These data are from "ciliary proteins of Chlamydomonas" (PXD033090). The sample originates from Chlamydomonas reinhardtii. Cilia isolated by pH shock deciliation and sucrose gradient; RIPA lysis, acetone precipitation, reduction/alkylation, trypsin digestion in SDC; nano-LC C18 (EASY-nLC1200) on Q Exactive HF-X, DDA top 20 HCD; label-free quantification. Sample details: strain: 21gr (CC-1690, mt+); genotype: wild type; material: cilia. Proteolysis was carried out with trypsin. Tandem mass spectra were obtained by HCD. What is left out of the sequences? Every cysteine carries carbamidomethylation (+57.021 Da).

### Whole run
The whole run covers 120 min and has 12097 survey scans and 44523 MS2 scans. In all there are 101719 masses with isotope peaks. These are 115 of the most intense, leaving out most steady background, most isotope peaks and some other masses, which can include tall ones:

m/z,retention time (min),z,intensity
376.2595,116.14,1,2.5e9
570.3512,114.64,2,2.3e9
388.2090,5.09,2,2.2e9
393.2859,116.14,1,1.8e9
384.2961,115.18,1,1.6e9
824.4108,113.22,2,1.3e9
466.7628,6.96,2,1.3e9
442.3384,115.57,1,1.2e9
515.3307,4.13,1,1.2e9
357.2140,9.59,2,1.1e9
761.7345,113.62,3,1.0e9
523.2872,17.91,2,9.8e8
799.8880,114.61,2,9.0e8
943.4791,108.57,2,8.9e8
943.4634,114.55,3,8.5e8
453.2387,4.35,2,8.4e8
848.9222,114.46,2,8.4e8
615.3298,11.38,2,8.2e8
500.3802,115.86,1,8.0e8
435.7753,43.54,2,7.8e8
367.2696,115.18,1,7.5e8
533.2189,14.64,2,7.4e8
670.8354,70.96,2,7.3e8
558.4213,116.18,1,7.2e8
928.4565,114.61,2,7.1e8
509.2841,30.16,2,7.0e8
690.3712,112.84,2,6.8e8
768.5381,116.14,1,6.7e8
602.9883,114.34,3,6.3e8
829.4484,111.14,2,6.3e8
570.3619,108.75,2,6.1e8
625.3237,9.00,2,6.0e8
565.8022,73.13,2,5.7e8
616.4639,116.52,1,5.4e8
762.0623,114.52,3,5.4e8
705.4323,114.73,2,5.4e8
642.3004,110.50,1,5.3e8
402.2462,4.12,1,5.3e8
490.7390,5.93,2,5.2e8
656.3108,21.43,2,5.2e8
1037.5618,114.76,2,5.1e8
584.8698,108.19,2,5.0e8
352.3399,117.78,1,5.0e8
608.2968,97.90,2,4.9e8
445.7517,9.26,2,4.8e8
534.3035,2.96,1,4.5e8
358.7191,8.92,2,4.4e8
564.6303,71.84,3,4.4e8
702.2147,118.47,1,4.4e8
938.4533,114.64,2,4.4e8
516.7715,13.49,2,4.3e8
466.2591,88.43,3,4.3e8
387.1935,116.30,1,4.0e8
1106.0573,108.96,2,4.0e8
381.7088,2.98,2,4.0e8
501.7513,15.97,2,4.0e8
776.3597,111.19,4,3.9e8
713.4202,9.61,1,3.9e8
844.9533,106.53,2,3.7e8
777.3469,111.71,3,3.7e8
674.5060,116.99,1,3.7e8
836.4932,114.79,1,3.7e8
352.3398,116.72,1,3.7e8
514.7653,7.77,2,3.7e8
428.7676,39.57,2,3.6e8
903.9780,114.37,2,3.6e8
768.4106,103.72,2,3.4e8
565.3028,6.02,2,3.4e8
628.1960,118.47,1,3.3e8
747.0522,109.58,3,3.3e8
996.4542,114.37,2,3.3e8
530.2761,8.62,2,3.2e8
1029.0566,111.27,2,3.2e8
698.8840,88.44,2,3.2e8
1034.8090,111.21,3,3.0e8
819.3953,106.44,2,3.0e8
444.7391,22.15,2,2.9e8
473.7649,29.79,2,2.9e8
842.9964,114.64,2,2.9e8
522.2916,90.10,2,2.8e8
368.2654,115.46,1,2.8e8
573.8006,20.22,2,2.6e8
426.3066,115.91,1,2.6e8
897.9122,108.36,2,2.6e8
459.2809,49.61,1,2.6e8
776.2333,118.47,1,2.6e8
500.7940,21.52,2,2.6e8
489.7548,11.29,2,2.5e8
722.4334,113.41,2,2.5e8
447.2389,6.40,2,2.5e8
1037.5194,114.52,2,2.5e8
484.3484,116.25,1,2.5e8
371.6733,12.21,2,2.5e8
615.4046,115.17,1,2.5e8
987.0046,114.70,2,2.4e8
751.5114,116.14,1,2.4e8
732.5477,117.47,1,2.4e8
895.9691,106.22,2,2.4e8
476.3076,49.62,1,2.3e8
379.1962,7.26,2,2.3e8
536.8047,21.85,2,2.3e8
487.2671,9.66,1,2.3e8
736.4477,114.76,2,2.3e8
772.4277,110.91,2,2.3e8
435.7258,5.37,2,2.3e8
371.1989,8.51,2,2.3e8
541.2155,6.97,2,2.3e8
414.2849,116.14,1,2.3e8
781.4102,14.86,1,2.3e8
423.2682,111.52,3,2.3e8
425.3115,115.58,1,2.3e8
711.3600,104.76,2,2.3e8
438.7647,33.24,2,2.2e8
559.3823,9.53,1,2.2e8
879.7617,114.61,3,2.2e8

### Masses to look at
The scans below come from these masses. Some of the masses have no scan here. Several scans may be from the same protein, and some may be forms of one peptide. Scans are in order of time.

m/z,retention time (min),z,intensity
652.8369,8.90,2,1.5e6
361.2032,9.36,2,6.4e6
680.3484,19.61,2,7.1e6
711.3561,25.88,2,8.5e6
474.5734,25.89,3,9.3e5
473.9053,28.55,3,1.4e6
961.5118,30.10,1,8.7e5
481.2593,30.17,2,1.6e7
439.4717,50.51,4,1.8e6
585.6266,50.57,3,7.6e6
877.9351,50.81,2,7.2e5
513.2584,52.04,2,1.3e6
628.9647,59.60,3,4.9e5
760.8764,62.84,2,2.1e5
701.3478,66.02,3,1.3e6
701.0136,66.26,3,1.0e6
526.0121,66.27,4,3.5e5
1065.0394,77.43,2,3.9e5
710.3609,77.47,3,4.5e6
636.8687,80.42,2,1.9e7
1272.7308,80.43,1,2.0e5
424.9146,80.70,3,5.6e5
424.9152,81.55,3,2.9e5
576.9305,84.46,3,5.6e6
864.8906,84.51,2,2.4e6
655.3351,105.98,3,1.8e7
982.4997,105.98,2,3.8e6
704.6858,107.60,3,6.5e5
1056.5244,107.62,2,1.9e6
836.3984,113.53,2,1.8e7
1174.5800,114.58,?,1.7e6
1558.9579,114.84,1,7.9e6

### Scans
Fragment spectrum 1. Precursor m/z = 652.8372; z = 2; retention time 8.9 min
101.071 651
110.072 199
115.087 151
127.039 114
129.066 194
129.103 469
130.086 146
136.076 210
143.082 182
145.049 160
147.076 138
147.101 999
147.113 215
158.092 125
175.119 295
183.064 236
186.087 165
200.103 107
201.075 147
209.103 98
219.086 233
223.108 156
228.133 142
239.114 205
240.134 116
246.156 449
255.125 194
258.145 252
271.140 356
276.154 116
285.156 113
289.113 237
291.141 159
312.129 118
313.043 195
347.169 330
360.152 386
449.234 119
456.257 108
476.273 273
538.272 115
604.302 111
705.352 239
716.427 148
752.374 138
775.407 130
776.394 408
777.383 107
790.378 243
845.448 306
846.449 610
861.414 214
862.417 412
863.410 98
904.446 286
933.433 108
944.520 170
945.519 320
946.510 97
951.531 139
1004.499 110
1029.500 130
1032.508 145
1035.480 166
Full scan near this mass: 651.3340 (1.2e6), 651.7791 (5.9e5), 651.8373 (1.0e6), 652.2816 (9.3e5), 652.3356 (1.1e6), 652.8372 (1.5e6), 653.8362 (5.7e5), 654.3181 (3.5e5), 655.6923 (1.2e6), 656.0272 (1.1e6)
Ions assigned: 846.449 [y(7) isotope] | 129.103 [y(1)-H2O] | 360.152 [b(4)] | 945.519 [y(8) isotope] | 845.448 [y(7)] | 258.145 [y(2)-H2O] | 289.113 [b(3)] | 147.113 [y(1)] | 944.520 [y(8)] | 130.086 [y(1)-NH3] | 147.076 [a(2)] | 276.154 [y(2)]
Possible identities:
* SSNAVANLRDEK isolated at M+1 (prob. 0.65)
From: Uncharacterized protein (CHLRE_02g090050v5, A0A2K3E167), if the peptide is right

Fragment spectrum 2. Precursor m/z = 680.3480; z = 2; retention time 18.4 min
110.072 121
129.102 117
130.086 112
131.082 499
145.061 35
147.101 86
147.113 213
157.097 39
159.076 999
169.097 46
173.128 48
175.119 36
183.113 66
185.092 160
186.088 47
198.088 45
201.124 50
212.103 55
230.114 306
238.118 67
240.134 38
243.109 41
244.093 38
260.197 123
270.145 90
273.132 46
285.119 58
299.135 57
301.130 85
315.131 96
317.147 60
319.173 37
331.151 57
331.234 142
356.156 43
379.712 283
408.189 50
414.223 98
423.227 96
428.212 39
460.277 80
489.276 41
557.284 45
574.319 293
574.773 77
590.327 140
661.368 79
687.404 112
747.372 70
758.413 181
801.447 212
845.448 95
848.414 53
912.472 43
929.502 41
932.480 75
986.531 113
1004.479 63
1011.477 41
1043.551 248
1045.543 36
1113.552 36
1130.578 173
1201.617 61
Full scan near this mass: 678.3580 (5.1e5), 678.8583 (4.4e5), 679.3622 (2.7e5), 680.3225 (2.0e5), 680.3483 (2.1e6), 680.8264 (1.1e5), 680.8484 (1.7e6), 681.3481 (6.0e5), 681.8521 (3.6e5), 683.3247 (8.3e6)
Ions assigned: 159.076 [b(2)] | 131.082 [a(2)] | 230.114 [b(3)] | 574.319 [y(5)] | 1043.551 [y(10)] | 147.113 [y(1)] | 801.447 [y(7)] | 1130.578 [y(11)] | 331.234 [y(3)] | 260.197 [y(2)] | 129.102 [y(1)-H2O] | 986.531 [y(9)] | 687.404 [y(6)] | 130.086 [y(1)-NH3] | 315.131 [int(NEA)] | 460.277 [y(4)] | 1201.617 [y(12)] | 317.147 [b(4)] | 299.135 [b(4)-H2O] | 212.103 [b(3)-H2O] | 186.088 [int(GQ)] | 912.472 [y(8)-NH3] | 356.156 [b(5)-H2O] | 243.109 [int(QN)] | 929.502 [y(8)] | 428.212 [int(INEA)] | 244.093 [int(NE)] | 1113.552 [y(11)-NH3] | 145.061 [int(SG)]
Possible identities:
* SAASGGQNINEALK (prob. 0.99)
From: EFHB C-terminal EF-hand domain-containing protein (CHLRE_18g749947v5, A0A2K3CNK8)

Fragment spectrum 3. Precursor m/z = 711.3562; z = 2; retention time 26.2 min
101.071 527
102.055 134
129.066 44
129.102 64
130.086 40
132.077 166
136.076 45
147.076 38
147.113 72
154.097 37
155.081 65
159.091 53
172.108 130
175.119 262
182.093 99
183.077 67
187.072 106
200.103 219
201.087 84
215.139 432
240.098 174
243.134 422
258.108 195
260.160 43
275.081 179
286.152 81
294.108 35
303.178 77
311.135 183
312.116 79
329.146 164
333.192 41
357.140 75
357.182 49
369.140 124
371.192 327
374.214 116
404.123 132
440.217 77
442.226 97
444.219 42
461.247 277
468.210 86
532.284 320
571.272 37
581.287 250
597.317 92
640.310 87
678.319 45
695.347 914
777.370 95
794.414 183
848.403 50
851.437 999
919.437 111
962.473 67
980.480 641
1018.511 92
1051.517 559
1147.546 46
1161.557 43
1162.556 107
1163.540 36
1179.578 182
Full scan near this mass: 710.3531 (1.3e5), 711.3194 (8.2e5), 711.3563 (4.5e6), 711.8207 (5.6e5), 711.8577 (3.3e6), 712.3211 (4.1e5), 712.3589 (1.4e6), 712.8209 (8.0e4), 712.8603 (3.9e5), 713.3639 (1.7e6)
Ions assigned: 851.437 [y(8)] | 695.347 [y(6)] | 980.480 [y(9)] | 1051.517 [y(10)] | 101.071 [imm Q] | 215.139 [a(2)] | 243.134 [b(2)] | 371.192 [b(3)] | 532.284 [y(5)] | 461.247 [y(4)] | 175.119 [y(1)] | 581.287 [y(11)-H2O^2] | 200.103 [int(QA)] | 258.108 [int(EQ)] | 794.414 [y(7)] | 311.135 [int(EQA-H2O)] | 1179.578 [y(11)] | 240.098 [int(EQ-H2O)] | 329.146 [int(EQA)] | 102.055 [imm E] | 172.108 [int(QA-CO)] | 374.214 [y(3)] | 1162.556 [y(11)-NH3] | 187.072 [int(EG)] | 442.226 [b(4)] | 201.087 [int(AE)] | 286.152 [y(2)-NH3] | 303.178 [y(2)] | 183.077 [int(AE-H2O)] | 962.473 [y(9)-H2O] | 136.076 [imm Y] | 678.319 [y(6)-NH3] | 1161.557 [y(11)-H2O] | 444.219 [y(4)-NH3] | 571.272 [b(5)]
Possible identities:
* LEQAEGVYASAQR (prob. 0.99)
From: EFHB C-terminal EF-hand domain-containing protein (CHLRE_18g749947v5, A0A2K3CNK8)

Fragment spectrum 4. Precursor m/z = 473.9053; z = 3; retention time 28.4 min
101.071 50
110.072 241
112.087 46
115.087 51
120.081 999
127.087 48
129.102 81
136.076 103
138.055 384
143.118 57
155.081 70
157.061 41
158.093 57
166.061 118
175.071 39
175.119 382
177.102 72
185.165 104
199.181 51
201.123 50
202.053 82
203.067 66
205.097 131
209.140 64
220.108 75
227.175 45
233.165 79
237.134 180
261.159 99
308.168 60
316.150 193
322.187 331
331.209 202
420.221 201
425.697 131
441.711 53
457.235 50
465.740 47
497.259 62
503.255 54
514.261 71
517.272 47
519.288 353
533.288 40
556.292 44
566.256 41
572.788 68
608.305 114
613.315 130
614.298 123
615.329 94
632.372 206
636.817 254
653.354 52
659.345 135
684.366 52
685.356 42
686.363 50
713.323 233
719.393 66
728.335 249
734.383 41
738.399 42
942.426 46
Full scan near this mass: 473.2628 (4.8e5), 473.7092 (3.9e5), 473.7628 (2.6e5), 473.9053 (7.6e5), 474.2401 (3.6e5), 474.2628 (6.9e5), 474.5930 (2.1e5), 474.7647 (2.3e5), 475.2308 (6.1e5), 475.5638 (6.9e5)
Ions assigned: 120.081 [imm F] | 175.119 [y(1)] | 636.817 [y(13)^2] | 331.209 [y(3)] | 659.345 [y(7)] | 205.097 [b(2)] | 608.305 [y(12)^2] | 177.102 [a(2)] | 572.788 [y(11)^2] | 158.093 [y(1)-NH3] | 503.255 [y(5)] | 465.740 [y(9)^2] | 112.087 [imm R-NH3]
Possible identities:
* FGAVDRN[Deamidated]GVGDGVR (prob. 0.99)
From: EFHB C-terminal EF-hand domain-containing protein (CHLRE_18g749947v5, A0A2K3CNK8)

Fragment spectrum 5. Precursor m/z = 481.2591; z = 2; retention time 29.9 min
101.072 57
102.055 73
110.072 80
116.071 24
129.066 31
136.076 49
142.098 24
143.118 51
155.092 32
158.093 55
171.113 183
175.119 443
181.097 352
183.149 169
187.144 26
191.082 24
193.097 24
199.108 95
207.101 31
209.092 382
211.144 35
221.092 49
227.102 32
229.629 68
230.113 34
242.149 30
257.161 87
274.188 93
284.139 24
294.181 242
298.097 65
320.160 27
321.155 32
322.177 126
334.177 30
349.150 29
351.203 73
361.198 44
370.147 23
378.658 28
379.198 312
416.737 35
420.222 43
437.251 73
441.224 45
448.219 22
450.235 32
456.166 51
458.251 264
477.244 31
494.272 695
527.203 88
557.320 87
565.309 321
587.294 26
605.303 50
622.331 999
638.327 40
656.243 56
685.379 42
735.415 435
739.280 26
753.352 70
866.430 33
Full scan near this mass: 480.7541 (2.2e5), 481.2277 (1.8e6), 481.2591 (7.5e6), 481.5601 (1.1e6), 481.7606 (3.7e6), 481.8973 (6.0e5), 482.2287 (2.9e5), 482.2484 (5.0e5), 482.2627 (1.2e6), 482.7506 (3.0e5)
Ions assigned: 622.331 [y(6)] | 494.272 [y(4)] | 175.119 [y(1)] | 735.415 [y(7)] | 209.092 [b(2)-H2O] | 565.309 [y(5)] | 379.198 [b(4)-H2O] | 171.113 [int(LG)] | 183.149 [int(PL-CO)] | 322.177 [b(3)-H2O] | 199.108 [a(2)] | 274.188 [y(2)] | 257.161 [y(2)-NH3] | 102.055 [a(1)] | 437.251 [y(3)] | 101.072 [int(GA-CO)] | 158.093 [y(1)-NH3] | 143.118 [int(LG-CO)] | 605.303 [y(6)-NH3] | 136.076 [imm Y] | 221.092 [int(GY)] | 420.222 [y(3)-NH3] | 211.144 [int(PL)] | 416.737 [y(8)^2] | 227.102 [b(2)] | 450.235 [b(5)-H2O] | 477.244 [y(4)-NH3] | 129.066 [int(GA)] | 242.149 [int(LGA)] | 349.150 [int(GAGY)] | 320.160 [int(GYV)] | 193.097 [int(GY-CO)]
Possible identities:
* EPLGAGYVR (prob. 0.99)
From: EFHB C-terminal EF-hand domain-containing protein (CHLRE_18g749947v5, A0A2K3CNK8)

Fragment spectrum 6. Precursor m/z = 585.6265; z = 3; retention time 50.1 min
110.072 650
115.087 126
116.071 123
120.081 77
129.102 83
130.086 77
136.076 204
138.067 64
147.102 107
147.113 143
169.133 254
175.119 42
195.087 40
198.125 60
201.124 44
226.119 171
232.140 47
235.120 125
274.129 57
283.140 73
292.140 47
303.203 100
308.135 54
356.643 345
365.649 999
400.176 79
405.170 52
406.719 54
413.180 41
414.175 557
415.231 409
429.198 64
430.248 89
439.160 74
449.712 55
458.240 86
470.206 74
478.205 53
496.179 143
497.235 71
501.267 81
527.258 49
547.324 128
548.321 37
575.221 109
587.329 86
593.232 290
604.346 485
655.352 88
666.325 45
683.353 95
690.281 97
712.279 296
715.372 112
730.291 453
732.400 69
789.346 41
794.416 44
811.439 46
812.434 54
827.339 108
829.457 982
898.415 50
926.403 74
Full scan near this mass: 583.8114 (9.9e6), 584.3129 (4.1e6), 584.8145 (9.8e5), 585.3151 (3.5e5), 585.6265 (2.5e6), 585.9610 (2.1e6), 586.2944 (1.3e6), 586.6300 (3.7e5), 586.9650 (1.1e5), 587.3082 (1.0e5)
Ions assigned: 365.649 [b(7)^2] | 829.457 [y(8)] | 110.072 [imm H] | 414.175 [b(8)^2] | 604.346 [y(6)] | 730.291 [b(7)] | 415.231 [y(8)^2] | 356.643 [b(7)-H2O^2] | 712.279 [b(7)-H2O] | 593.232 [int(PGHADD)] | 226.119 [int(PQ)] | 147.113 [y(1)] | 547.324 [y(5)] | 235.120 [b(2)] | 715.372 [y(7)-NH3] | 827.339 [b(8)] | 303.203 [y(3)] | 129.102 [y(1)-H2O] | 120.081 [imm F] | 130.086 [y(1)-NH3] | 926.403 [b(9)] | 439.160 [int(HADD)] | 283.140 [int(PQG)] | 732.400 [y(7)] | 429.198 [b(4)] | 198.125 [int(PQ-CO)] | 274.129 [b(3)-H2O] | 308.135 [b(6)^2] | 812.434 [y(8)-NH3] | 406.719 [y(8)-NH3^2] | 478.205 [int(PGHAD)] | 405.170 [b(8)-H2O^2] | 898.415 [a(9)] | 527.258 [int(PQGPF)] | 292.140 [b(3)] | 195.087 [int(GH)]
Possible identities:
* HPGHADDPVPQGPFGVK (prob. 0.99)
From: EFHB C-terminal EF-hand domain-containing protein (CHLRE_18g749947v5, A0A2K3CNK8)

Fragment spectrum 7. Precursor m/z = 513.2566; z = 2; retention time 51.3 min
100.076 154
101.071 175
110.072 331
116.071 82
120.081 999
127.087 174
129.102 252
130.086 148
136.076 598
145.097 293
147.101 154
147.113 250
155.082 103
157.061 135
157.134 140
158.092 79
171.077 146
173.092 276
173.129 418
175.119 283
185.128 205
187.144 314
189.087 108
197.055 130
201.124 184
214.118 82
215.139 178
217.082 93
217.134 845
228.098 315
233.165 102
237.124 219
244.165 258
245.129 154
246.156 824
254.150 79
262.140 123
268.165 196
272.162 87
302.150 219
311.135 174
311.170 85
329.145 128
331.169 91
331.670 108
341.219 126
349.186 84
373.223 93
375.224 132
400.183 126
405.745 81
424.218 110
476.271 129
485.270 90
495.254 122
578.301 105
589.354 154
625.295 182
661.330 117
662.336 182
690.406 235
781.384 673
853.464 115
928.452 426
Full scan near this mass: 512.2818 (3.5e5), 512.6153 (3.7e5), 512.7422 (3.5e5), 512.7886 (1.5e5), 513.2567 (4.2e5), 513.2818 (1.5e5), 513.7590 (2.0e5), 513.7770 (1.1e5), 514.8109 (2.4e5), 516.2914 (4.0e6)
Ions assigned: 120.081 [imm F] | 217.134 [a(2)] | 246.156 [y(2)] | 781.384 [y(7)] | 136.076 [imm Y] | 928.452 [y(8)] | 175.119 [y(1)] | 302.150 [b(3)] | 625.295 [y(5)] | 245.129 [b(2)] | 158.092 [y(1)-NH3]
Possible identities:
* PFGVTYDAR (prob. 0.99)
From: EFHB C-terminal EF-hand domain-containing protein (CHLRE_18g749947v5, A0A2K3CNK8)

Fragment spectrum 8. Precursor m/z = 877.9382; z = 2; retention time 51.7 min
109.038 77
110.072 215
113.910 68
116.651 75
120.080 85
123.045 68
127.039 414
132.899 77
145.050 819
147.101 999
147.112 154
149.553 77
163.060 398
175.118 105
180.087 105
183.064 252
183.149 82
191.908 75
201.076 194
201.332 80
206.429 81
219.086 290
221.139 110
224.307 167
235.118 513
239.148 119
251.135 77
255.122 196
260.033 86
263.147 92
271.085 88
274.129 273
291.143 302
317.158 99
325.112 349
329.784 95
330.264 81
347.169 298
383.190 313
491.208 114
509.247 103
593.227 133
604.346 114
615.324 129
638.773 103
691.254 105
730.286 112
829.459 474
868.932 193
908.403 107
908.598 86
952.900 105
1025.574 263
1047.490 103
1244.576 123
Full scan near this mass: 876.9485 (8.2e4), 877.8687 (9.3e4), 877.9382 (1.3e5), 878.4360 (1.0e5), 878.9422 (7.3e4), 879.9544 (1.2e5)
Same neutral mass as scan 6, in a different charge state, but 2 min later. Shared peaks include scan 6's b(2), b(7), y(1), y(6) and y(8).
Ions assigned: 235.118 [b(2)] | 829.459 [y(8)] | 274.129 [b(3)-H2O] | 1025.574 [y(10)] | 110.072 [imm H] | 868.932 [precursor-H2O^2] | 147.112 [y(1)] | 593.227 [int(PGHADD)] | 604.346 [y(6)] | 730.286 [b(7)] | 908.403 [b(9)-H2O] | 120.080 [imm F]
Possible identities:
* HPGHADDPVPQGPFGVK (prob. 0.90)
From: EFHB C-terminal EF-hand domain-containing protein (CHLRE_18g749947v5, A0A2K3CNK8)

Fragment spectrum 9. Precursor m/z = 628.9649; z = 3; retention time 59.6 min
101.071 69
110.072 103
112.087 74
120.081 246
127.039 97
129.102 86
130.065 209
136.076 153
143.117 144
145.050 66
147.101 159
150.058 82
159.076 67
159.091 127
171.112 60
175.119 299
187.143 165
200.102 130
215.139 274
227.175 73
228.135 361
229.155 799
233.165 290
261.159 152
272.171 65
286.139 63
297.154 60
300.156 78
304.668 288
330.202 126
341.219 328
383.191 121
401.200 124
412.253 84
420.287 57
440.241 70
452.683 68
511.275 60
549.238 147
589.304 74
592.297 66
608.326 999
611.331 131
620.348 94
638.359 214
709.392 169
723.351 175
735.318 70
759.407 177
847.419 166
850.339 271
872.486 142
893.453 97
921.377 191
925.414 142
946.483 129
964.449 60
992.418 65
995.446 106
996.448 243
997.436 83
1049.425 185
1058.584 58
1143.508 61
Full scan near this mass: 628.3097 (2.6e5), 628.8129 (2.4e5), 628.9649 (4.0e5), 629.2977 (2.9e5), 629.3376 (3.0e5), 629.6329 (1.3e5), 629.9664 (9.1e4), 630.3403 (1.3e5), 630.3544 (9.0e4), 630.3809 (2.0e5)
Ions assigned: 608.326 [y(5)] | 175.119 [y(1)] | 304.668 [y(5)^2] | 850.339 [b(6)] | 921.377 [b(7)] | 1049.425 [b(9)] | 723.351 [y(6)] | 136.076 [imm Y] | 549.238 [b(4)] | 200.102 [int(AAG)] | 946.483 [y(9)-H2O] | 159.091 [imm W] | 383.191 [int(GIDP)] | 110.072 [imm H] | 893.453 [y(8)] | 112.087 [imm R-NH3] | 440.241 [y(3)] | 735.318 [b(5)] | 101.071 [imm Q] | 452.683 [b(7)-NH3^2] | 992.418 [b(8)] | 286.139 [int(GID)] | 511.275 [y(4)] | 297.154 [int(PAQ)]
Possible identities:
* RDYNWDAAGIDPAQHR (prob. 0.99)
From: EFHB C-terminal EF-hand domain-containing protein (CHLRE_18g749947v5, A0A2K3CNK8)

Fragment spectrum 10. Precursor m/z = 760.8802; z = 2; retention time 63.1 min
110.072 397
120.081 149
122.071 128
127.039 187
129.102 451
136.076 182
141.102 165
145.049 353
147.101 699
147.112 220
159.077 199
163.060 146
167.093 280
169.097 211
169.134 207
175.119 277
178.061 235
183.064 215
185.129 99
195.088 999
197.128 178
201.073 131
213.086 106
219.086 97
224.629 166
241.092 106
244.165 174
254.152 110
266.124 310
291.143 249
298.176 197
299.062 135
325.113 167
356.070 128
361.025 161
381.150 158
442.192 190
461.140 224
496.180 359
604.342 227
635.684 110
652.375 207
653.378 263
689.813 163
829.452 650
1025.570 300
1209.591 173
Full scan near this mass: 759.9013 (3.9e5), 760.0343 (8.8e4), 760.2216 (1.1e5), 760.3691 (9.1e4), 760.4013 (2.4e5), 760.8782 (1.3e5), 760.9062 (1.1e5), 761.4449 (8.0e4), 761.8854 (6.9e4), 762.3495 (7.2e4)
Compared with scan 6, this peptide measures about 234.11 Da lighter. Recurring here: that scan's y(1), y(6) and y(8). Moved by the same mass: that scan's b(4) to 195.088 (b(2) here), b(7) to 496.180 (b(5) here).
Ions assigned: 195.088 [b(2)] | 829.452 [y(8)] | 129.102 [y(1)-H2O] | 110.072 [imm H] | 496.180 [b(5)] | 266.124 [b(3)] | 1025.570 [y(10)] | 167.093 [a(2)] | 604.342 [y(6)] | 147.112 [y(1)] | 381.150 [b(4)] | 120.081 [imm F]
Possible identities:
* GHADDPVPQGPFGVK (prob. 0.99)
From: EFHB C-terminal EF-hand domain-containing protein (CHLRE_18g749947v5, A0A2K3CNK8)

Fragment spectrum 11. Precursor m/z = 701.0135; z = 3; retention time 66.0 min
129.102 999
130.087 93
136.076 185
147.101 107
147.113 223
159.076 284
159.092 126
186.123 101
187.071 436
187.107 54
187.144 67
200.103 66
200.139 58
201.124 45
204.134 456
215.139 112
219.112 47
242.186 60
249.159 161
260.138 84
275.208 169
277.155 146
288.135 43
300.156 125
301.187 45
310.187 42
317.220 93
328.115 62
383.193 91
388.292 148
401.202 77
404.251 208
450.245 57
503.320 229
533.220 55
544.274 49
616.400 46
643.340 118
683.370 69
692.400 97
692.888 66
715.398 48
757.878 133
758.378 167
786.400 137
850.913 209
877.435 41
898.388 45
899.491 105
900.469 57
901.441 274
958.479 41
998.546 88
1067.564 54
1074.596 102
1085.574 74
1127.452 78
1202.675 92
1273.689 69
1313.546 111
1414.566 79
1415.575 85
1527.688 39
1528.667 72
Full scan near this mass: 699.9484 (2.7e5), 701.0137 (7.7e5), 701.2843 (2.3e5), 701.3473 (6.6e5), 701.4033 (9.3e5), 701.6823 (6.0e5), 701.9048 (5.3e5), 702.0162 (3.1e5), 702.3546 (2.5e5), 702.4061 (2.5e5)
Ions assigned: 129.102 [y(1)-H2O] | 187.071 [b(2)] | 159.076 [a(2)] | 901.441 [y(15)^2] | 503.320 [y(4)] | 147.113 [y(1)] | 850.913 [y(14)^2] | 275.208 [y(2)] | 758.378 [y(13)^2 isotope] | 388.292 [y(3)] | 757.878 [y(13)^2] | 159.092 [imm W] | 300.156 [b(3)] | 643.340 [y(11)^2] | 130.087 [y(1)-NH3] | 383.193 [b(4)-H2O] | 401.202 [b(4)] | 328.115 [int(PDD)] | 715.398 [y(6)]
Possible identities:
* DALTWNDERPSTPDDIKK (prob. 0.99)
From: EFHB C-terminal EF-hand domain-containing protein (CHLRE_18g749947v5, A0A2K3CNK8)
Apparently also in the isolation window: KAQTDELIVSIGK (2+), giving 200.139 [b(2)] | 204.134 [y(2)] | 317.220 [y(3)] | 404.251 [y(4)] | 544.274 [b(5)] | 616.400 [y(6)] | 786.400 [b(7)] | 998.546 [b(9)]

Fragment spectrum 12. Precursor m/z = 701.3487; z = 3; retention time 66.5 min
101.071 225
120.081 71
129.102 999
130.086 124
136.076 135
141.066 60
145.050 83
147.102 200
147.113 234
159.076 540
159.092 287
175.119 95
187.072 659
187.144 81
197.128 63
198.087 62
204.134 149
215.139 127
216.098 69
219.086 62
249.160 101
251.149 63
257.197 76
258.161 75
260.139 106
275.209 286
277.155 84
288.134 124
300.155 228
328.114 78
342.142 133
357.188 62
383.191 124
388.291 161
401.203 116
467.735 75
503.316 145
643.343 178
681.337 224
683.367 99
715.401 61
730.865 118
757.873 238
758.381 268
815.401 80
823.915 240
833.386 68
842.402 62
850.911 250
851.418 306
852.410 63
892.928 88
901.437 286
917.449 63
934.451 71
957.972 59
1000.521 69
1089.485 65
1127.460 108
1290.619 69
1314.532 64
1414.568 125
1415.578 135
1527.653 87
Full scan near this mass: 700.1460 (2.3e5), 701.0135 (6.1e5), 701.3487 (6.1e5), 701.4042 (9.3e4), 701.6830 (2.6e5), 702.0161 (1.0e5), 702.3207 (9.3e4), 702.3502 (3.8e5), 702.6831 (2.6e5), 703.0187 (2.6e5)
Ions assigned: 129.102 [y(1)-H2O] | 187.072 [b(2)] | 159.076 [a(2)] | 851.418 [y(14)^2 isotope] | 159.092 [imm W] | 901.437 [y(15)^2] | 275.209 [y(2)] | 758.381 [y(13)^2 isotope] | 850.911 [y(14)^2] | 757.873 [y(13)^2] | 147.113 [y(1)] | 300.155 [b(3)] | 643.343 [y(11)^2] | 388.291 [y(3)] | 503.316 [y(4)] | 215.139 [int(LT)] | 130.086 [y(1)-NH3] | 383.191 [b(4)-H2O] | 288.134 [int(TW)] | 401.203 [b(4)] | 260.139 [int(TW-CO)] | 892.928 [y(15)-NH3^2] | 187.144 [int(LT-CO)] | 328.114 [int(PDD)] | 257.197 [y(2)-H2O] | 1000.521 [y(9)] | 197.128 [int(LT-H2O)] | 842.402 [y(14)-NH3^2] | 715.401 [y(6)] | 957.972 [y(16)^2]
Possible identities:
* DALTWNDERPSTPDDIKK isolated at M+1 (prob. 0.99)
From: EFHB C-terminal EF-hand domain-containing protein (CHLRE_18g749947v5, A0A2K3CNK8)

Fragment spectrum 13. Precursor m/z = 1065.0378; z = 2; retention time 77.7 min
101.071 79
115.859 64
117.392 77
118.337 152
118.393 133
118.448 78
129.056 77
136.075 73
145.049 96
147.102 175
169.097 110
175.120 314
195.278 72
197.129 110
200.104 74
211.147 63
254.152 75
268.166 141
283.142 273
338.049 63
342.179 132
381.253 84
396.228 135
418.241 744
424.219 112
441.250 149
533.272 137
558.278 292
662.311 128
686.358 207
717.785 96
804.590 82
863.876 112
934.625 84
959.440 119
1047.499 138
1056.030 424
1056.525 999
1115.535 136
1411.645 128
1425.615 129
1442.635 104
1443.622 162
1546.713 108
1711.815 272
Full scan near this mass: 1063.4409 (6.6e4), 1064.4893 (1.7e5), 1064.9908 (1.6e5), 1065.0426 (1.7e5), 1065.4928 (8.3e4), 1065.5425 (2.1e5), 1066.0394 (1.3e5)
Ions assigned: 1056.525 [precursor-NH3^2] | 418.241 [y(4)] | 1056.030 [precursor-H2O^2] | 175.120 [y(1)] | 558.278 [y(10)^2] | 1711.815 [b(16)] | 441.250 [b(5)] | 533.272 [y(5)] | 1115.535 [y(10)] | 342.179 [b(4)] | 662.311 [y(6)] | 1411.645 [y(13)-NH3] | 959.440 [y(9)] | 424.219 [b(5)-NH3] | 169.097 [int(PA)] | 101.071 [a(1)] | 200.104 [b(2)]
Possible identities:
* QAAAVIFPTDRPAEEDAATR (prob. 0.90)
From: EFHB C-terminal EF-hand domain-containing protein (CHLRE_18g749947v5, A0A2K3CNK8)

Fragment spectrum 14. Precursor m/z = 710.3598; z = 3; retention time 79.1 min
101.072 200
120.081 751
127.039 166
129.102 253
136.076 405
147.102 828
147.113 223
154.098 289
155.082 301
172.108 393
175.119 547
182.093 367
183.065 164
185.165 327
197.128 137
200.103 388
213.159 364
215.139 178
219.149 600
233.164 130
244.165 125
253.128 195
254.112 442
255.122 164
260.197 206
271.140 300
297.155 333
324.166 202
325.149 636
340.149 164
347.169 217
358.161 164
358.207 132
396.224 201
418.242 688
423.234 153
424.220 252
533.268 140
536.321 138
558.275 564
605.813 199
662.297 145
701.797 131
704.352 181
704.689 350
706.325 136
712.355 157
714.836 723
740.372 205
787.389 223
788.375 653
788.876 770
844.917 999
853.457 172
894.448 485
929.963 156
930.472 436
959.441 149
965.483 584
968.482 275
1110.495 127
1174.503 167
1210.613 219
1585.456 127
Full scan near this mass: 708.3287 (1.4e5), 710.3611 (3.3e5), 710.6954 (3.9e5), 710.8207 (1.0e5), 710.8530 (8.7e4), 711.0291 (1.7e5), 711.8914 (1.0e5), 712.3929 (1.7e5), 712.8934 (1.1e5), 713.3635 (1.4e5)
The same neutral mass as scan 13, at another charge. Shared peaks include scan 13's b(2), y(1), y(4), y(5), y(9) and y(10)^2.
Ions assigned: 844.917 [y(15)^2] | 788.876 [y(14)^2 isotope] | 120.081 [imm F] | 714.836 [y(13)^2] | 418.242 [y(4)] | 788.375 [y(14)^2] | 325.149 [b(4)-NH3] | 965.483 [y(18)^2] | 558.275 [y(10)^2] | 175.119 [y(1)] | 894.448 [y(16)^2] | 254.112 [b(3)-NH3] | 172.108 [a(2)] | 200.103 [b(2)] | 182.093 [b(2)-H2O] | 213.159 [int(VI)] | 704.689 [precursor-NH3^3] | 185.165 [int(VI-CO)] | 271.140 [b(3)] | 424.220 [b(5)-NH3] | 324.166 [b(4)-H2O] | 101.072 [a(1)] | 253.128 [b(3)-H2O] | 704.352 [precursor-H2O^3] | 929.963 [y(17)^2] | 423.234 [b(5)-H2O] | 959.441 [y(9)] | 533.268 [y(5)] | 536.321 [b(6)-H2O] | 706.325 [y(13)-NH3^2]
Possible identities:
* QAAAVIFPTDRPAEEDAATR (prob. 0.99)
From: EFHB C-terminal EF-hand domain-containing protein (CHLRE_18g749947v5, A0A2K3CNK8)

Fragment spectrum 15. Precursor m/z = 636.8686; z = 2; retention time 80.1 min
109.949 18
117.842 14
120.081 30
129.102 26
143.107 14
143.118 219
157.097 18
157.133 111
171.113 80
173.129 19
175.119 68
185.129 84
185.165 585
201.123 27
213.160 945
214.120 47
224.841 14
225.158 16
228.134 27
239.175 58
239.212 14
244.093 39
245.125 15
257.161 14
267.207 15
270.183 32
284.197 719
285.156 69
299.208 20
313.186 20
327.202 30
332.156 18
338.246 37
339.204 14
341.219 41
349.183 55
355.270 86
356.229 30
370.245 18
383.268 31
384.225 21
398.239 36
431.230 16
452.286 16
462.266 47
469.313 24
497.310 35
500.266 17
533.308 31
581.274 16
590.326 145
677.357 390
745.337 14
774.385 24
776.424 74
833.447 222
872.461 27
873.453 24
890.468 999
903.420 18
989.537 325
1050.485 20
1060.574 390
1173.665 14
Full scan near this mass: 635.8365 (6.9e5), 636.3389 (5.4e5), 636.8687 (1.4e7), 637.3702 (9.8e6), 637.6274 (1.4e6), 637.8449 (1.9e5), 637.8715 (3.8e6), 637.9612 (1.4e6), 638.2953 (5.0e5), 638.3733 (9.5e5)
Ions assigned: 890.468 [y(10)] | 213.160 [b(2)] | 284.197 [b(3)] | 185.165 [a(2)] | 677.357 [y(7)] | 1060.574 [y(12)] | 989.537 [y(11)] | 833.447 [y(9)] | 143.118 [int(AV-CO)] | 590.326 [y(6)] | 157.133 [int(LA-CO)] | 355.270 [a(4)] | 185.129 [int(LA)] | 171.113 [int(AV)] | 776.424 [y(8)] | 285.156 [int(AVGG)] | 175.119 [y(1)] | 349.183 [y(3)] | 214.120 [int(VGG)] | 462.266 [y(4)] | 341.219 [int(LAVG)] | 497.310 [b(6)] | 533.308 [y(5)] | 383.268 [b(4)] | 872.461 [y(10)-H2O] | 228.134 [int(AVG)] | 201.123 [int(LS)] | 129.102 [int(VG-CO)] | 469.313 [a(6)] | 313.186 [int(VGGV)] | 173.129 [int(LS-CO)] | 332.156 [y(3)-NH3] | 157.097 [int(VG)] | 245.125 [y(2)-NH3] | 1173.665 [y(13)]
Possible identities:
* VLAVGGVSGALSSR (prob. 0.99)
From: Uncharacterized protein (CHLRE_02g090050v5, A0A2K3E167)

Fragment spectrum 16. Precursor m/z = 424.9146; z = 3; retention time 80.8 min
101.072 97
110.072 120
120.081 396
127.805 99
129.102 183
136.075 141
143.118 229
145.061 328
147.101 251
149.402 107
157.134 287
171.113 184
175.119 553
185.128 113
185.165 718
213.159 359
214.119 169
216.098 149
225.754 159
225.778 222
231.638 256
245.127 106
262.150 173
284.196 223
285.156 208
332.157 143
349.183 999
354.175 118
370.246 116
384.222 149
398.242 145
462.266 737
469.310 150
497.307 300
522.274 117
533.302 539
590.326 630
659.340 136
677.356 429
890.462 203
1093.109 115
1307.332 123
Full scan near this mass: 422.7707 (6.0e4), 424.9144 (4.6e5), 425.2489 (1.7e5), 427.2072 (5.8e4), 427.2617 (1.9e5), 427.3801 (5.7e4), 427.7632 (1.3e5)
Same neutral mass as scan 15, at another charge. The peaks in common include scan 15's b(6), y(1), y(3), y(4), y(5), y(6), y(7) and y(10).
Ions assigned: 349.183 [y(3)] | 462.266 [y(4)] | 185.165 [a(2)] | 590.326 [y(6)] | 175.119 [y(1)] | 533.302 [y(5)] | 677.356 [y(7)] | 213.159 [b(2)] | 145.061 [int(SG)] | 497.307 [b(6)] | 157.134 [int(LA-CO)] | 231.638 [y(4)^2] | 143.118 [int(AV-CO)] | 284.196 [b(3)] | 285.156 [int(AVGG)] | 890.462 [y(10)] | 171.113 [int(AV)] | 262.150 [y(2)] | 214.119 [int(VGG)] | 469.310 [a(6)] | 216.098 [int(SGA)] | 332.157 [y(3)-NH3] | 659.340 [y(7)-H2O] | 522.274 [y(12)-NH3^2] | 185.128 [int(LA)] | 245.127 [y(2)-NH3]
Possible identities:
* VLAVGGVSGALSSR (prob. 0.99)
From: Uncharacterized protein (CHLRE_02g090050v5, A0A2K3E167)

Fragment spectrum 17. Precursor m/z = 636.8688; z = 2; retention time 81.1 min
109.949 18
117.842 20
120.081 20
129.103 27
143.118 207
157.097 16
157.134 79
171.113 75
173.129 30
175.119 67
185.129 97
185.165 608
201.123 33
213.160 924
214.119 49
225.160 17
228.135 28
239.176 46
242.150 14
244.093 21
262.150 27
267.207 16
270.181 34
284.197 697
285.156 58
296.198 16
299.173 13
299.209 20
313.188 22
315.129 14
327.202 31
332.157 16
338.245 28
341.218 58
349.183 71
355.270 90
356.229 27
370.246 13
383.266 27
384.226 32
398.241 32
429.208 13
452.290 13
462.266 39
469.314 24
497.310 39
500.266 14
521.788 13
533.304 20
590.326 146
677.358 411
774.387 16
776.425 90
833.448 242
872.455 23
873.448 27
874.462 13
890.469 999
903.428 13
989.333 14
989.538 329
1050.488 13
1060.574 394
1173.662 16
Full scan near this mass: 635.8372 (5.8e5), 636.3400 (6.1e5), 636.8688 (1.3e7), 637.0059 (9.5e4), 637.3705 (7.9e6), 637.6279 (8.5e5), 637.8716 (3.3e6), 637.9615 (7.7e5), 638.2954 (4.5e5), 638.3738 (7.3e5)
The same precursor as scan 15. Shared peaks include scan 15's y(6), y(7), y(8), y(9), y(10), y(11), y(12) and y(13).
Ions assigned: 890.469 [y(10)] | 213.160 [b(2)] | 284.197 [b(3)] | 185.165 [a(2)] | 677.358 [y(7)] | 1060.574 [y(12)] | 989.538 [y(11)] | 833.448 [y(9)] | 143.118 [int(AV-CO)] | 590.326 [y(6)] | 185.129 [int(LA)] | 776.425 [y(8)] | 355.270 [a(4)] | 157.134 [int(LA-CO)] | 171.113 [int(AV)] | 349.183 [y(3)] | 175.119 [y(1)] | 341.218 [int(LAVG)] | 285.156 [int(AVGG)] | 214.119 [int(VGG)] | 462.266 [y(4)] | 497.310 [b(6)] | 201.123 [int(LS)] | 173.129 [int(LS-CO)] | 228.135 [int(AVG)] | 129.103 [int(VG-CO)] | 262.150 [y(2)] | 873.448 [y(10)-NH3] | 383.266 [b(4)] | 469.314 [a(6)] | 872.455 [y(10)-H2O] | 313.188 [int(VGGV)] | 533.304 [y(5)] | 332.157 [y(3)-NH3] | 1173.662 [y(13)] | 157.097 [int(VG)] | 242.150 [int(GAL)] | 521.788 [y(12)-H2O^2]
Possible identities:
* VLAVGGVSGALSSR (prob. 0.99)
From: Uncharacterized protein (CHLRE_02g090050v5, A0A2K3E167)

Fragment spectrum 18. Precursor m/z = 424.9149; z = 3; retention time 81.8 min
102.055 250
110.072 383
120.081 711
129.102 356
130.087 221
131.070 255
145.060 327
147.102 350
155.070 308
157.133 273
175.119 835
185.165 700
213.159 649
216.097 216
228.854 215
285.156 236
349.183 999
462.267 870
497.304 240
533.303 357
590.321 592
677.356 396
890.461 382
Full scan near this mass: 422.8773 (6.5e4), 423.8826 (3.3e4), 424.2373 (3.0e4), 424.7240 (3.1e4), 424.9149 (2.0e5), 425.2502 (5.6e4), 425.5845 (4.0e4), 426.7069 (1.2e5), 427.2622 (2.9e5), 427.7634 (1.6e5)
Same neutral mass as scan 17, at another charge. The peaks in common include that scan's b(6), y(1), y(3), y(4), y(5), y(6), y(7) and y(10).
Ions assigned: 349.183 [y(3)] | 462.267 [y(4)] | 175.119 [y(1)] | 185.165 [a(2)] | 213.159 [b(2)] | 590.321 [y(6)] | 677.356 [y(7)] | 890.461 [y(10)] | 533.303 [y(5)] | 145.060 [int(SG)] | 497.304 [b(6)] | 285.156 [int(AVGG)] | 216.097 [int(SGA)]
Possible identities:
* VLAVGGVSGALSSR (prob. 0.99)
From: Uncharacterized protein (CHLRE_02g090050v5, A0A2K3E167)

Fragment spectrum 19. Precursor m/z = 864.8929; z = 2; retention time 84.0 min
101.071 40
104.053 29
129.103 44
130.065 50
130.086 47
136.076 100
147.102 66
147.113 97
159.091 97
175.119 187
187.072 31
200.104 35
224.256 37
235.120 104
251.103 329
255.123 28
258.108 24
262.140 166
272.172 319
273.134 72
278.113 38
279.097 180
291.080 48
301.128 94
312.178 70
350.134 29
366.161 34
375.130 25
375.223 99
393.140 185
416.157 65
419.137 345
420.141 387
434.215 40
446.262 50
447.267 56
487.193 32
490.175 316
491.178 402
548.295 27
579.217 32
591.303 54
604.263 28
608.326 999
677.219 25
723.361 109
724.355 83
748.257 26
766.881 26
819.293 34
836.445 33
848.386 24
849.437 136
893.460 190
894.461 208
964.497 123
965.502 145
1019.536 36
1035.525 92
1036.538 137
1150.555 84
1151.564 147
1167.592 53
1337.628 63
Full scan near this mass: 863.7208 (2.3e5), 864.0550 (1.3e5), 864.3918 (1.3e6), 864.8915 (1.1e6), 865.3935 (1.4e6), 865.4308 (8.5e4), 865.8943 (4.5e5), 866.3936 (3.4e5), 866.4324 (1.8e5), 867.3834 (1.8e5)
Against scan 9, this peptide measures about 156.10 Da lighter. The peaks in common include scan 9's y(1), y(5) and y(8). Shifted by that mass: scan 9's b(4) to 393.140 (b(3) here), b(5) to 579.217 (b(4) here).
Ions assigned: 608.326 [y(5)] | 251.103 [a(2)] | 894.461 [y(8) isotope] | 893.460 [y(8)] | 175.119 [y(1)] | 393.140 [b(3)] | 279.097 [b(2)] | 965.502 [y(9) isotope] | 964.497 [y(9)] | 136.076 [imm Y] | 159.091 [imm W] | 301.128 [int(NW)] | 1035.525 [y(10)] | 1150.555 [y(11)] | 273.134 [int(NW-CO)] | 312.178 [y(2)] | 416.157 [int(NWD)] | 591.303 [y(5)-NH3] | 101.071 [imm Q] | 434.215 [int(PAQH)] | 278.113 [int(YN)] | 200.104 [int(AQ)] | 819.293 [b(7)-NH3] | 836.445 [y(7)] | 487.193 [int(NWDA)] | 579.217 [b(4)] | 187.072 [int(DA)] | 748.257 [b(6)-NH3] | 375.130 [b(3)-H2O] | 677.219 [b(5)-NH3] | 258.108 [int(DAA)]
Possible identities:
* DYNWDAAGIDPAQHR (prob. 0.99)
From: EFHB C-terminal EF-hand domain-containing protein (CHLRE_18g749947v5, A0A2K3CNK8)

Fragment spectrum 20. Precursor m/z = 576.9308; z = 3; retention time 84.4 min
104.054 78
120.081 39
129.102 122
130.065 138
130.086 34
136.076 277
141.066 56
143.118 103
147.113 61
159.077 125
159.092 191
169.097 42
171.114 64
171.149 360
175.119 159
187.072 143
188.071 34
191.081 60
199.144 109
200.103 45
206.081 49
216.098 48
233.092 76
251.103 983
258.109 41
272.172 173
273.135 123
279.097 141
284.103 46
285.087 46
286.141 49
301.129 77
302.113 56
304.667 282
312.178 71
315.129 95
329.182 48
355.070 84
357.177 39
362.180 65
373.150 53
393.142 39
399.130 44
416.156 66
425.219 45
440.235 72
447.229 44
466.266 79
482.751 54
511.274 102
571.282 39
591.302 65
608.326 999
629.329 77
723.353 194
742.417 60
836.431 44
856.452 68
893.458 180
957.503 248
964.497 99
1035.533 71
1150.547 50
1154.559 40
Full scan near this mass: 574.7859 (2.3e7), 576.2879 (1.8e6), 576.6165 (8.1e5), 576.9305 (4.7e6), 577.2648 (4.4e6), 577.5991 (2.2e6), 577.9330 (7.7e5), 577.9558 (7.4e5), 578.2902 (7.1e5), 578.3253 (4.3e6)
Same neutral mass as scan 19, in a different charge state and at about the same time. Shared peaks include that scan's b(3), y(1), y(2), y(5), y(7), y(8), y(9) and y(10).
Ions assigned: 608.326 [y(5)] | 251.103 [a(2)] | 304.667 [y(5)^2] | 136.076 [imm Y] | 723.353 [y(6)] | 159.092 [imm W] | 893.458 [y(8)] | 175.119 [y(1)] | 187.072 [int(DA)] | 279.097 [b(2)] | 159.077 [int(DA-CO)] | 273.135 [int(NW-CO)] | 143.118 [int(GI-CO)] | 511.274 [y(4)] | 964.497 [y(9)] | 315.129 [int(DAAG)] | 301.129 [int(NW)] | 440.235 [y(3)] | 1035.533 [y(10)] | 312.178 [y(2)] | 416.156 [int(NWD)] | 362.180 [y(6)^2] | 591.302 [y(5)-NH3] | 171.114 [int(GI)] | 302.113 [int(WD)] | 482.751 [y(9)^2] | 373.150 [int(WDA)] | 286.141 [int(GID)] | 200.103 [int(AQ)] | 447.229 [y(8)^2] | 836.431 [y(7)] | 169.097 [int(PA)] | 258.109 [int(DAA)] | 357.177 [int(AGID)] | 393.142 [b(3)]
Possible identities:
* DYNWDAAGIDPAQHR (prob. 0.99)
From: EFHB C-terminal EF-hand domain-containing protein (CHLRE_18g749947v5, A0A2K3CNK8)

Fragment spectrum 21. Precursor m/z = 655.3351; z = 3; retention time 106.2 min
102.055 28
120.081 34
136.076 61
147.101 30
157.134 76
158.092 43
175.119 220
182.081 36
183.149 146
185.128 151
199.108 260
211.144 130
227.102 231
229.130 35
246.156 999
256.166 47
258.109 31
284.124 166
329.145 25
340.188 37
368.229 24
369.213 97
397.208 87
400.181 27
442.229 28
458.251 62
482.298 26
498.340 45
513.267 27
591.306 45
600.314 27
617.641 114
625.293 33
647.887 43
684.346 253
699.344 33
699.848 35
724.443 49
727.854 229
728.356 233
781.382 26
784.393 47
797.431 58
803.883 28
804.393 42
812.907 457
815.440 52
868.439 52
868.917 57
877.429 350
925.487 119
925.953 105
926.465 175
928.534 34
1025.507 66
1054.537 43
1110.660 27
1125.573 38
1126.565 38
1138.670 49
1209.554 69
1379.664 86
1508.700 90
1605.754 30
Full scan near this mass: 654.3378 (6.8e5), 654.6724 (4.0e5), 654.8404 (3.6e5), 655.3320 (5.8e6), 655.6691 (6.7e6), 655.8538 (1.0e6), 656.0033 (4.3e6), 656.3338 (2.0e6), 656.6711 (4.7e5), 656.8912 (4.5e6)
Compared with scan 7, the neutral mass is about 938.48 Da heavier. Shared peaks include scan 7's y(1), y(2), y(5) and y(7).
Ions assigned: 246.156 [y(2)] | 812.907 [y(15)^2] | 877.429 [y(16)^2] | 199.108 [int(PE-CO)] | 728.356 [y(13)^2 isotope] | 227.102 [int(PE)] | 727.854 [y(13)^2] | 175.119 [y(1)] | 284.124 [int(PEG)] | 183.149 [a(2)] | 211.144 [b(2)] | 617.641 [y(17)^3] | 925.953 [y(17)^2] | 369.213 [a(4)] | 397.208 [b(4)] | 1379.664 [y(12)-H2O] | 1025.507 [y(9)] | 136.076 [imm Y] | 868.917 [y(16)-NH3^2] | 784.393 [y(14)^2] | 591.306 [y(10)^2] | 158.092 [y(1)-NH3] | 804.393 [y(15)-NH3^2] | 340.188 [b(3)] | 229.130 [y(2)-NH3] | 699.848 [y(12)^2 isotope] | 120.081 [imm F] | 699.344 [y(12)^2] | 625.293 [y(5)] | 102.055 [imm E] | 781.382 [y(7)]
Possible identities:
* LPEGLGSERPFGVTYDAR (prob. 0.99)
From: EFHB C-terminal EF-hand domain-containing protein (CHLRE_18g749947v5, A0A2K3CNK8)
Apparently also in the isolation window: LAAEGALPEPWR (2+), giving 185.128 [b(2)] | 256.166 [b(3)] | 442.229 [b(5)] | 458.251 [y(3)] | 513.267 [b(6)] | 684.346 [y(5)] | 797.431 [y(6)] | 925.487 [y(8)] | 1054.537 [y(9)] | 1125.573 [y(10)]

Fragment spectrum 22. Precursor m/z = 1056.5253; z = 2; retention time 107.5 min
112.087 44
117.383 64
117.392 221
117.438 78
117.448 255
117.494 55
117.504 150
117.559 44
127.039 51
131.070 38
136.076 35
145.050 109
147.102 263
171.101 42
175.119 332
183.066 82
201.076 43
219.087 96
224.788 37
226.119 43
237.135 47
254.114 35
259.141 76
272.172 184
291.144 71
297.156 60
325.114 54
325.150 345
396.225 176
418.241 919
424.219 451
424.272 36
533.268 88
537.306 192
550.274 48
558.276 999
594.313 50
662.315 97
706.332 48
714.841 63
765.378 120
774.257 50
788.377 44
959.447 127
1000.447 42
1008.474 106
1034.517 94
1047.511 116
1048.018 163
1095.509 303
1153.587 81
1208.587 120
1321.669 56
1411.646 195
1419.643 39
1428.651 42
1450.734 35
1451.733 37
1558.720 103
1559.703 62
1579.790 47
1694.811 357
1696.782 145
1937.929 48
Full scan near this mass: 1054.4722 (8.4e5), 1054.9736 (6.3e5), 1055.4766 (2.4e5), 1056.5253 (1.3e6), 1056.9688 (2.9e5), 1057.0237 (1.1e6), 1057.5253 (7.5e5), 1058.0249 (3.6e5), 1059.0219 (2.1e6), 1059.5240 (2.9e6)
Against scan 14, the neutral mass is about 17.02 Da lighter. Recurring here: that scan's y(1), y(4), y(5), y(9), y(10)^2, y(13)^2 and y(14)^2. Shifted by that mass: scan 14's b(3) to 254.114.
Ions assigned: 558.276 [y(10)^2] | 418.241 [y(4)] | 424.219 [b(5)] | 1694.811 [b(16)] | 325.150 [b(4)] | 175.119 [y(1)] | 1411.646 [y(13)-NH3] | 537.306 [b(6)] | 396.225 [a(5)] | 1048.018 [precursor-NH3^2] | 959.447 [y(9)] | 1047.511 [precursor-H2O^2] | 1558.720 [y(14)-NH3] | 662.315 [y(6)] | 533.268 [y(5)] | 1153.587 [b(11)] | 259.141 [y(2)-NH3] | 714.841 [y(13)^2] | 297.156 [a(4)] | 1321.669 [b(13)] | 1937.929 [b(19)] | 706.332 [y(13)-NH3^2] | 1579.790 [b(15)] | 788.377 [y(14)^2] | 112.087 [imm R-NH3] | 226.119 [a(3)] | 1428.651 [y(13)] | 1451.733 [b(14) isotope] | 1450.734 [b(14)] | 254.114 [b(3)]
Possible identities:
* [Gln->pyro-Glu]-QAAAVIFPTDRPAEEDAATR (prob. 0.99)
From: EFHB C-terminal EF-hand domain-containing protein (CHLRE_18g749947v5, A0A2K3CNK8)

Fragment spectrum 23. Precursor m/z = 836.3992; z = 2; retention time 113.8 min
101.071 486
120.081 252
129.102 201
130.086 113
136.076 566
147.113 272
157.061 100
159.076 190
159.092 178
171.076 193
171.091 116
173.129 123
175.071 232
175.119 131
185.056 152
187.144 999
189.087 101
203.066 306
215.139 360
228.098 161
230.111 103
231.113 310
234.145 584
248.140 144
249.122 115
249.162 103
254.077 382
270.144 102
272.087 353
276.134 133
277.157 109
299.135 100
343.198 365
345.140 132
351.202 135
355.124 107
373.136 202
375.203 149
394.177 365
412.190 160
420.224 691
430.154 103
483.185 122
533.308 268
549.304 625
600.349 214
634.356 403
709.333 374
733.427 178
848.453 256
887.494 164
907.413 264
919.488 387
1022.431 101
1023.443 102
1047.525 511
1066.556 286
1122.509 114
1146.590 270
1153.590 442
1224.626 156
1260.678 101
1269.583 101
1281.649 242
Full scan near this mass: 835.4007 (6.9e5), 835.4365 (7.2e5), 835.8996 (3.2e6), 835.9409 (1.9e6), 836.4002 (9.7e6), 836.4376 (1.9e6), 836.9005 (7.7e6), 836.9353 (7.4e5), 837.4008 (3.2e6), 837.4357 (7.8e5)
Ions assigned: 420.224 [y(3)] | 234.145 [y(2)] | 1153.590 [y(10)] | 634.356 [y(5)] | 919.488 [y(8)] | 272.087 [b(3)-H2O] | 203.066 [b(2)] | 1066.556 [y(9)] | 147.113 [y(1)] | 533.308 [y(4)] | 848.453 [y(7)] | 120.081 [imm F] | 1281.649 [y(12)] | 175.071 [a(2)] | 373.136 [b(4)-H2O] | 129.102 [y(1)-H2O] | 159.092 [imm W] | 733.427 [y(6)] | 1224.626 [y(11)] | 185.056 [b(2)-H2O] | 130.086 [y(1)-NH3] | 230.111 [int(TGA)] | 430.154 [b(5)-H2O]
Possible identities:
* DSSTGASFADVTLWSK (prob. 0.99)
From: Uncharacterized protein (CHLRE_02g090050v5, A0A2K3E167)

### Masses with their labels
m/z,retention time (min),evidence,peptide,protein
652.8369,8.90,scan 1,SSNAVANLRDEK isolated at M+1 (uncertain),"Uncharacterized protein (A0A2K3E167), if the peptide is right"
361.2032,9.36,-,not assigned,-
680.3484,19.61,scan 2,SAASGGQNINEALK,EFHB C-terminal EF-hand domain-containing protein (A0A2K3CNK8)
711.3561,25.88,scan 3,LEQAEGVYASAQR,EFHB C-terminal EF-hand domain-containing protein (A0A2K3CNK8)
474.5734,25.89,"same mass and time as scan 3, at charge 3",LEQAEGVYASAQR,EFHB C-terminal EF-hand domain-containing protein (A0A2K3CNK8)
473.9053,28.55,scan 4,FGAVDRN[Deamidated]GVGDGVR,EFHB C-terminal EF-hand domain-containing protein (A0A2K3CNK8)
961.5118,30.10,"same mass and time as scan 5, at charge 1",EPLGAGYVR,EFHB C-terminal EF-hand domain-containing protein (A0A2K3CNK8)
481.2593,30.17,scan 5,EPLGAGYVR,EFHB C-terminal EF-hand domain-containing protein (A0A2K3CNK8)
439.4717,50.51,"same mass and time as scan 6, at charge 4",HPGHADDPVPQGPFGVK,EFHB C-terminal EF-hand domain-containing protein (A0A2K3CNK8)
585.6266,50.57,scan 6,HPGHADDPVPQGPFGVK,EFHB C-terminal EF-hand domain-containing protein (A0A2K3CNK8)
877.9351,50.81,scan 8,HPGHADDPVPQGPFGVK,EFHB C-terminal EF-hand domain-containing protein (A0A2K3CNK8)
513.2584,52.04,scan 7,PFGVTYDAR,EFHB C-terminal EF-hand domain-containing protein (A0A2K3CNK8)
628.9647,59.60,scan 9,RDYNWDAAGIDPAQHR,EFHB C-terminal EF-hand domain-containing protein (A0A2K3CNK8)
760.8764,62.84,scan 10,GHADDPVPQGPFGVK,EFHB C-terminal EF-hand domain-containing protein (A0A2K3CNK8)
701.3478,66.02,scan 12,DALTWNDERPSTPDDIKK isolated at M+1,EFHB C-terminal EF-hand domain-containing protein (A0A2K3CNK8)
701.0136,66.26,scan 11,DALTWNDERPSTPDDIKK,EFHB C-terminal EF-hand domain-containing protein (A0A2K3CNK8)
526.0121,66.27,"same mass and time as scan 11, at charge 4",DALTWNDERPSTPDDIKK,EFHB C-terminal EF-hand domain-containing protein (A0A2K3CNK8)
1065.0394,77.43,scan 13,QAAAVIFPTDRPAEEDAATR,EFHB C-terminal EF-hand domain-containing protein (A0A2K3CNK8)
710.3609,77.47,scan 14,QAAAVIFPTDRPAEEDAATR,EFHB C-terminal EF-hand domain-containing protein (A0A2K3CNK8)
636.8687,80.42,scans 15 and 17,VLAVGGVSGALSSR,Uncharacterized protein (A0A2K3E167)
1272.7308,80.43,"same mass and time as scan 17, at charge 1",VLAVGGVSGALSSR,Uncharacterized protein (A0A2K3E167)
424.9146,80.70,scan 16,VLAVGGVSGALSSR,Uncharacterized protein (A0A2K3E167)
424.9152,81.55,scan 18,VLAVGGVSGALSSR,Uncharacterized protein (A0A2K3E167)
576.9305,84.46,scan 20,DYNWDAAGIDPAQHR,EFHB C-terminal EF-hand domain-containing protein (A0A2K3CNK8)
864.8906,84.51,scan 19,DYNWDAAGIDPAQHR,EFHB C-terminal EF-hand domain-containing protein (A0A2K3CNK8)
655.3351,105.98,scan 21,LPEGLGSERPFGVTYDAR,EFHB C-terminal EF-hand domain-containing protein (A0A2K3CNK8)
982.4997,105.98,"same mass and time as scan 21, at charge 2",LPEGLGSERPFGVTYDAR,EFHB C-terminal EF-hand domain-containing protein (A0A2K3CNK8)
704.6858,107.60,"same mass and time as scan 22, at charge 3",[Gln->pyro-Glu]-QAAAVIFPTDRPAEEDAATR,EFHB C-terminal EF-hand domain-containing protein (A0A2K3CNK8)
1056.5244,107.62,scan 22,[Gln->pyro-Glu]-QAAAVIFPTDRPAEEDAATR,EFHB C-terminal EF-hand domain-containing protein (A0A2K3CNK8)
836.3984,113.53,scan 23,DSSTGASFADVTLWSK,Uncharacterized protein (A0A2K3E167)
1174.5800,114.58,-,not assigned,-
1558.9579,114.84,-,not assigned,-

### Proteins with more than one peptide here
- Scans 2, 3, 4, 5, 6, 7, 8, 9, 10, 11, 12, 13, 14, 19, 20, 21 and 22: 12 peptides of EFHB C-terminal EF-hand domain-containing protein (CHLRE_18g749947v5, A0A2K3CNK8). These scans cover residues 21-38, 53-83, 95-116, 120-137, 144-163 and 181-210 of its 442 residues.
- Scans 15, 16, 17, 18 and 23: 2 peptides of Uncharacterized protein (CHLRE_02g090050v5, A0A2K3E167). These scans cover residues 296-309 and 338-353 of its 856 residues. Scan 1 may belong here too.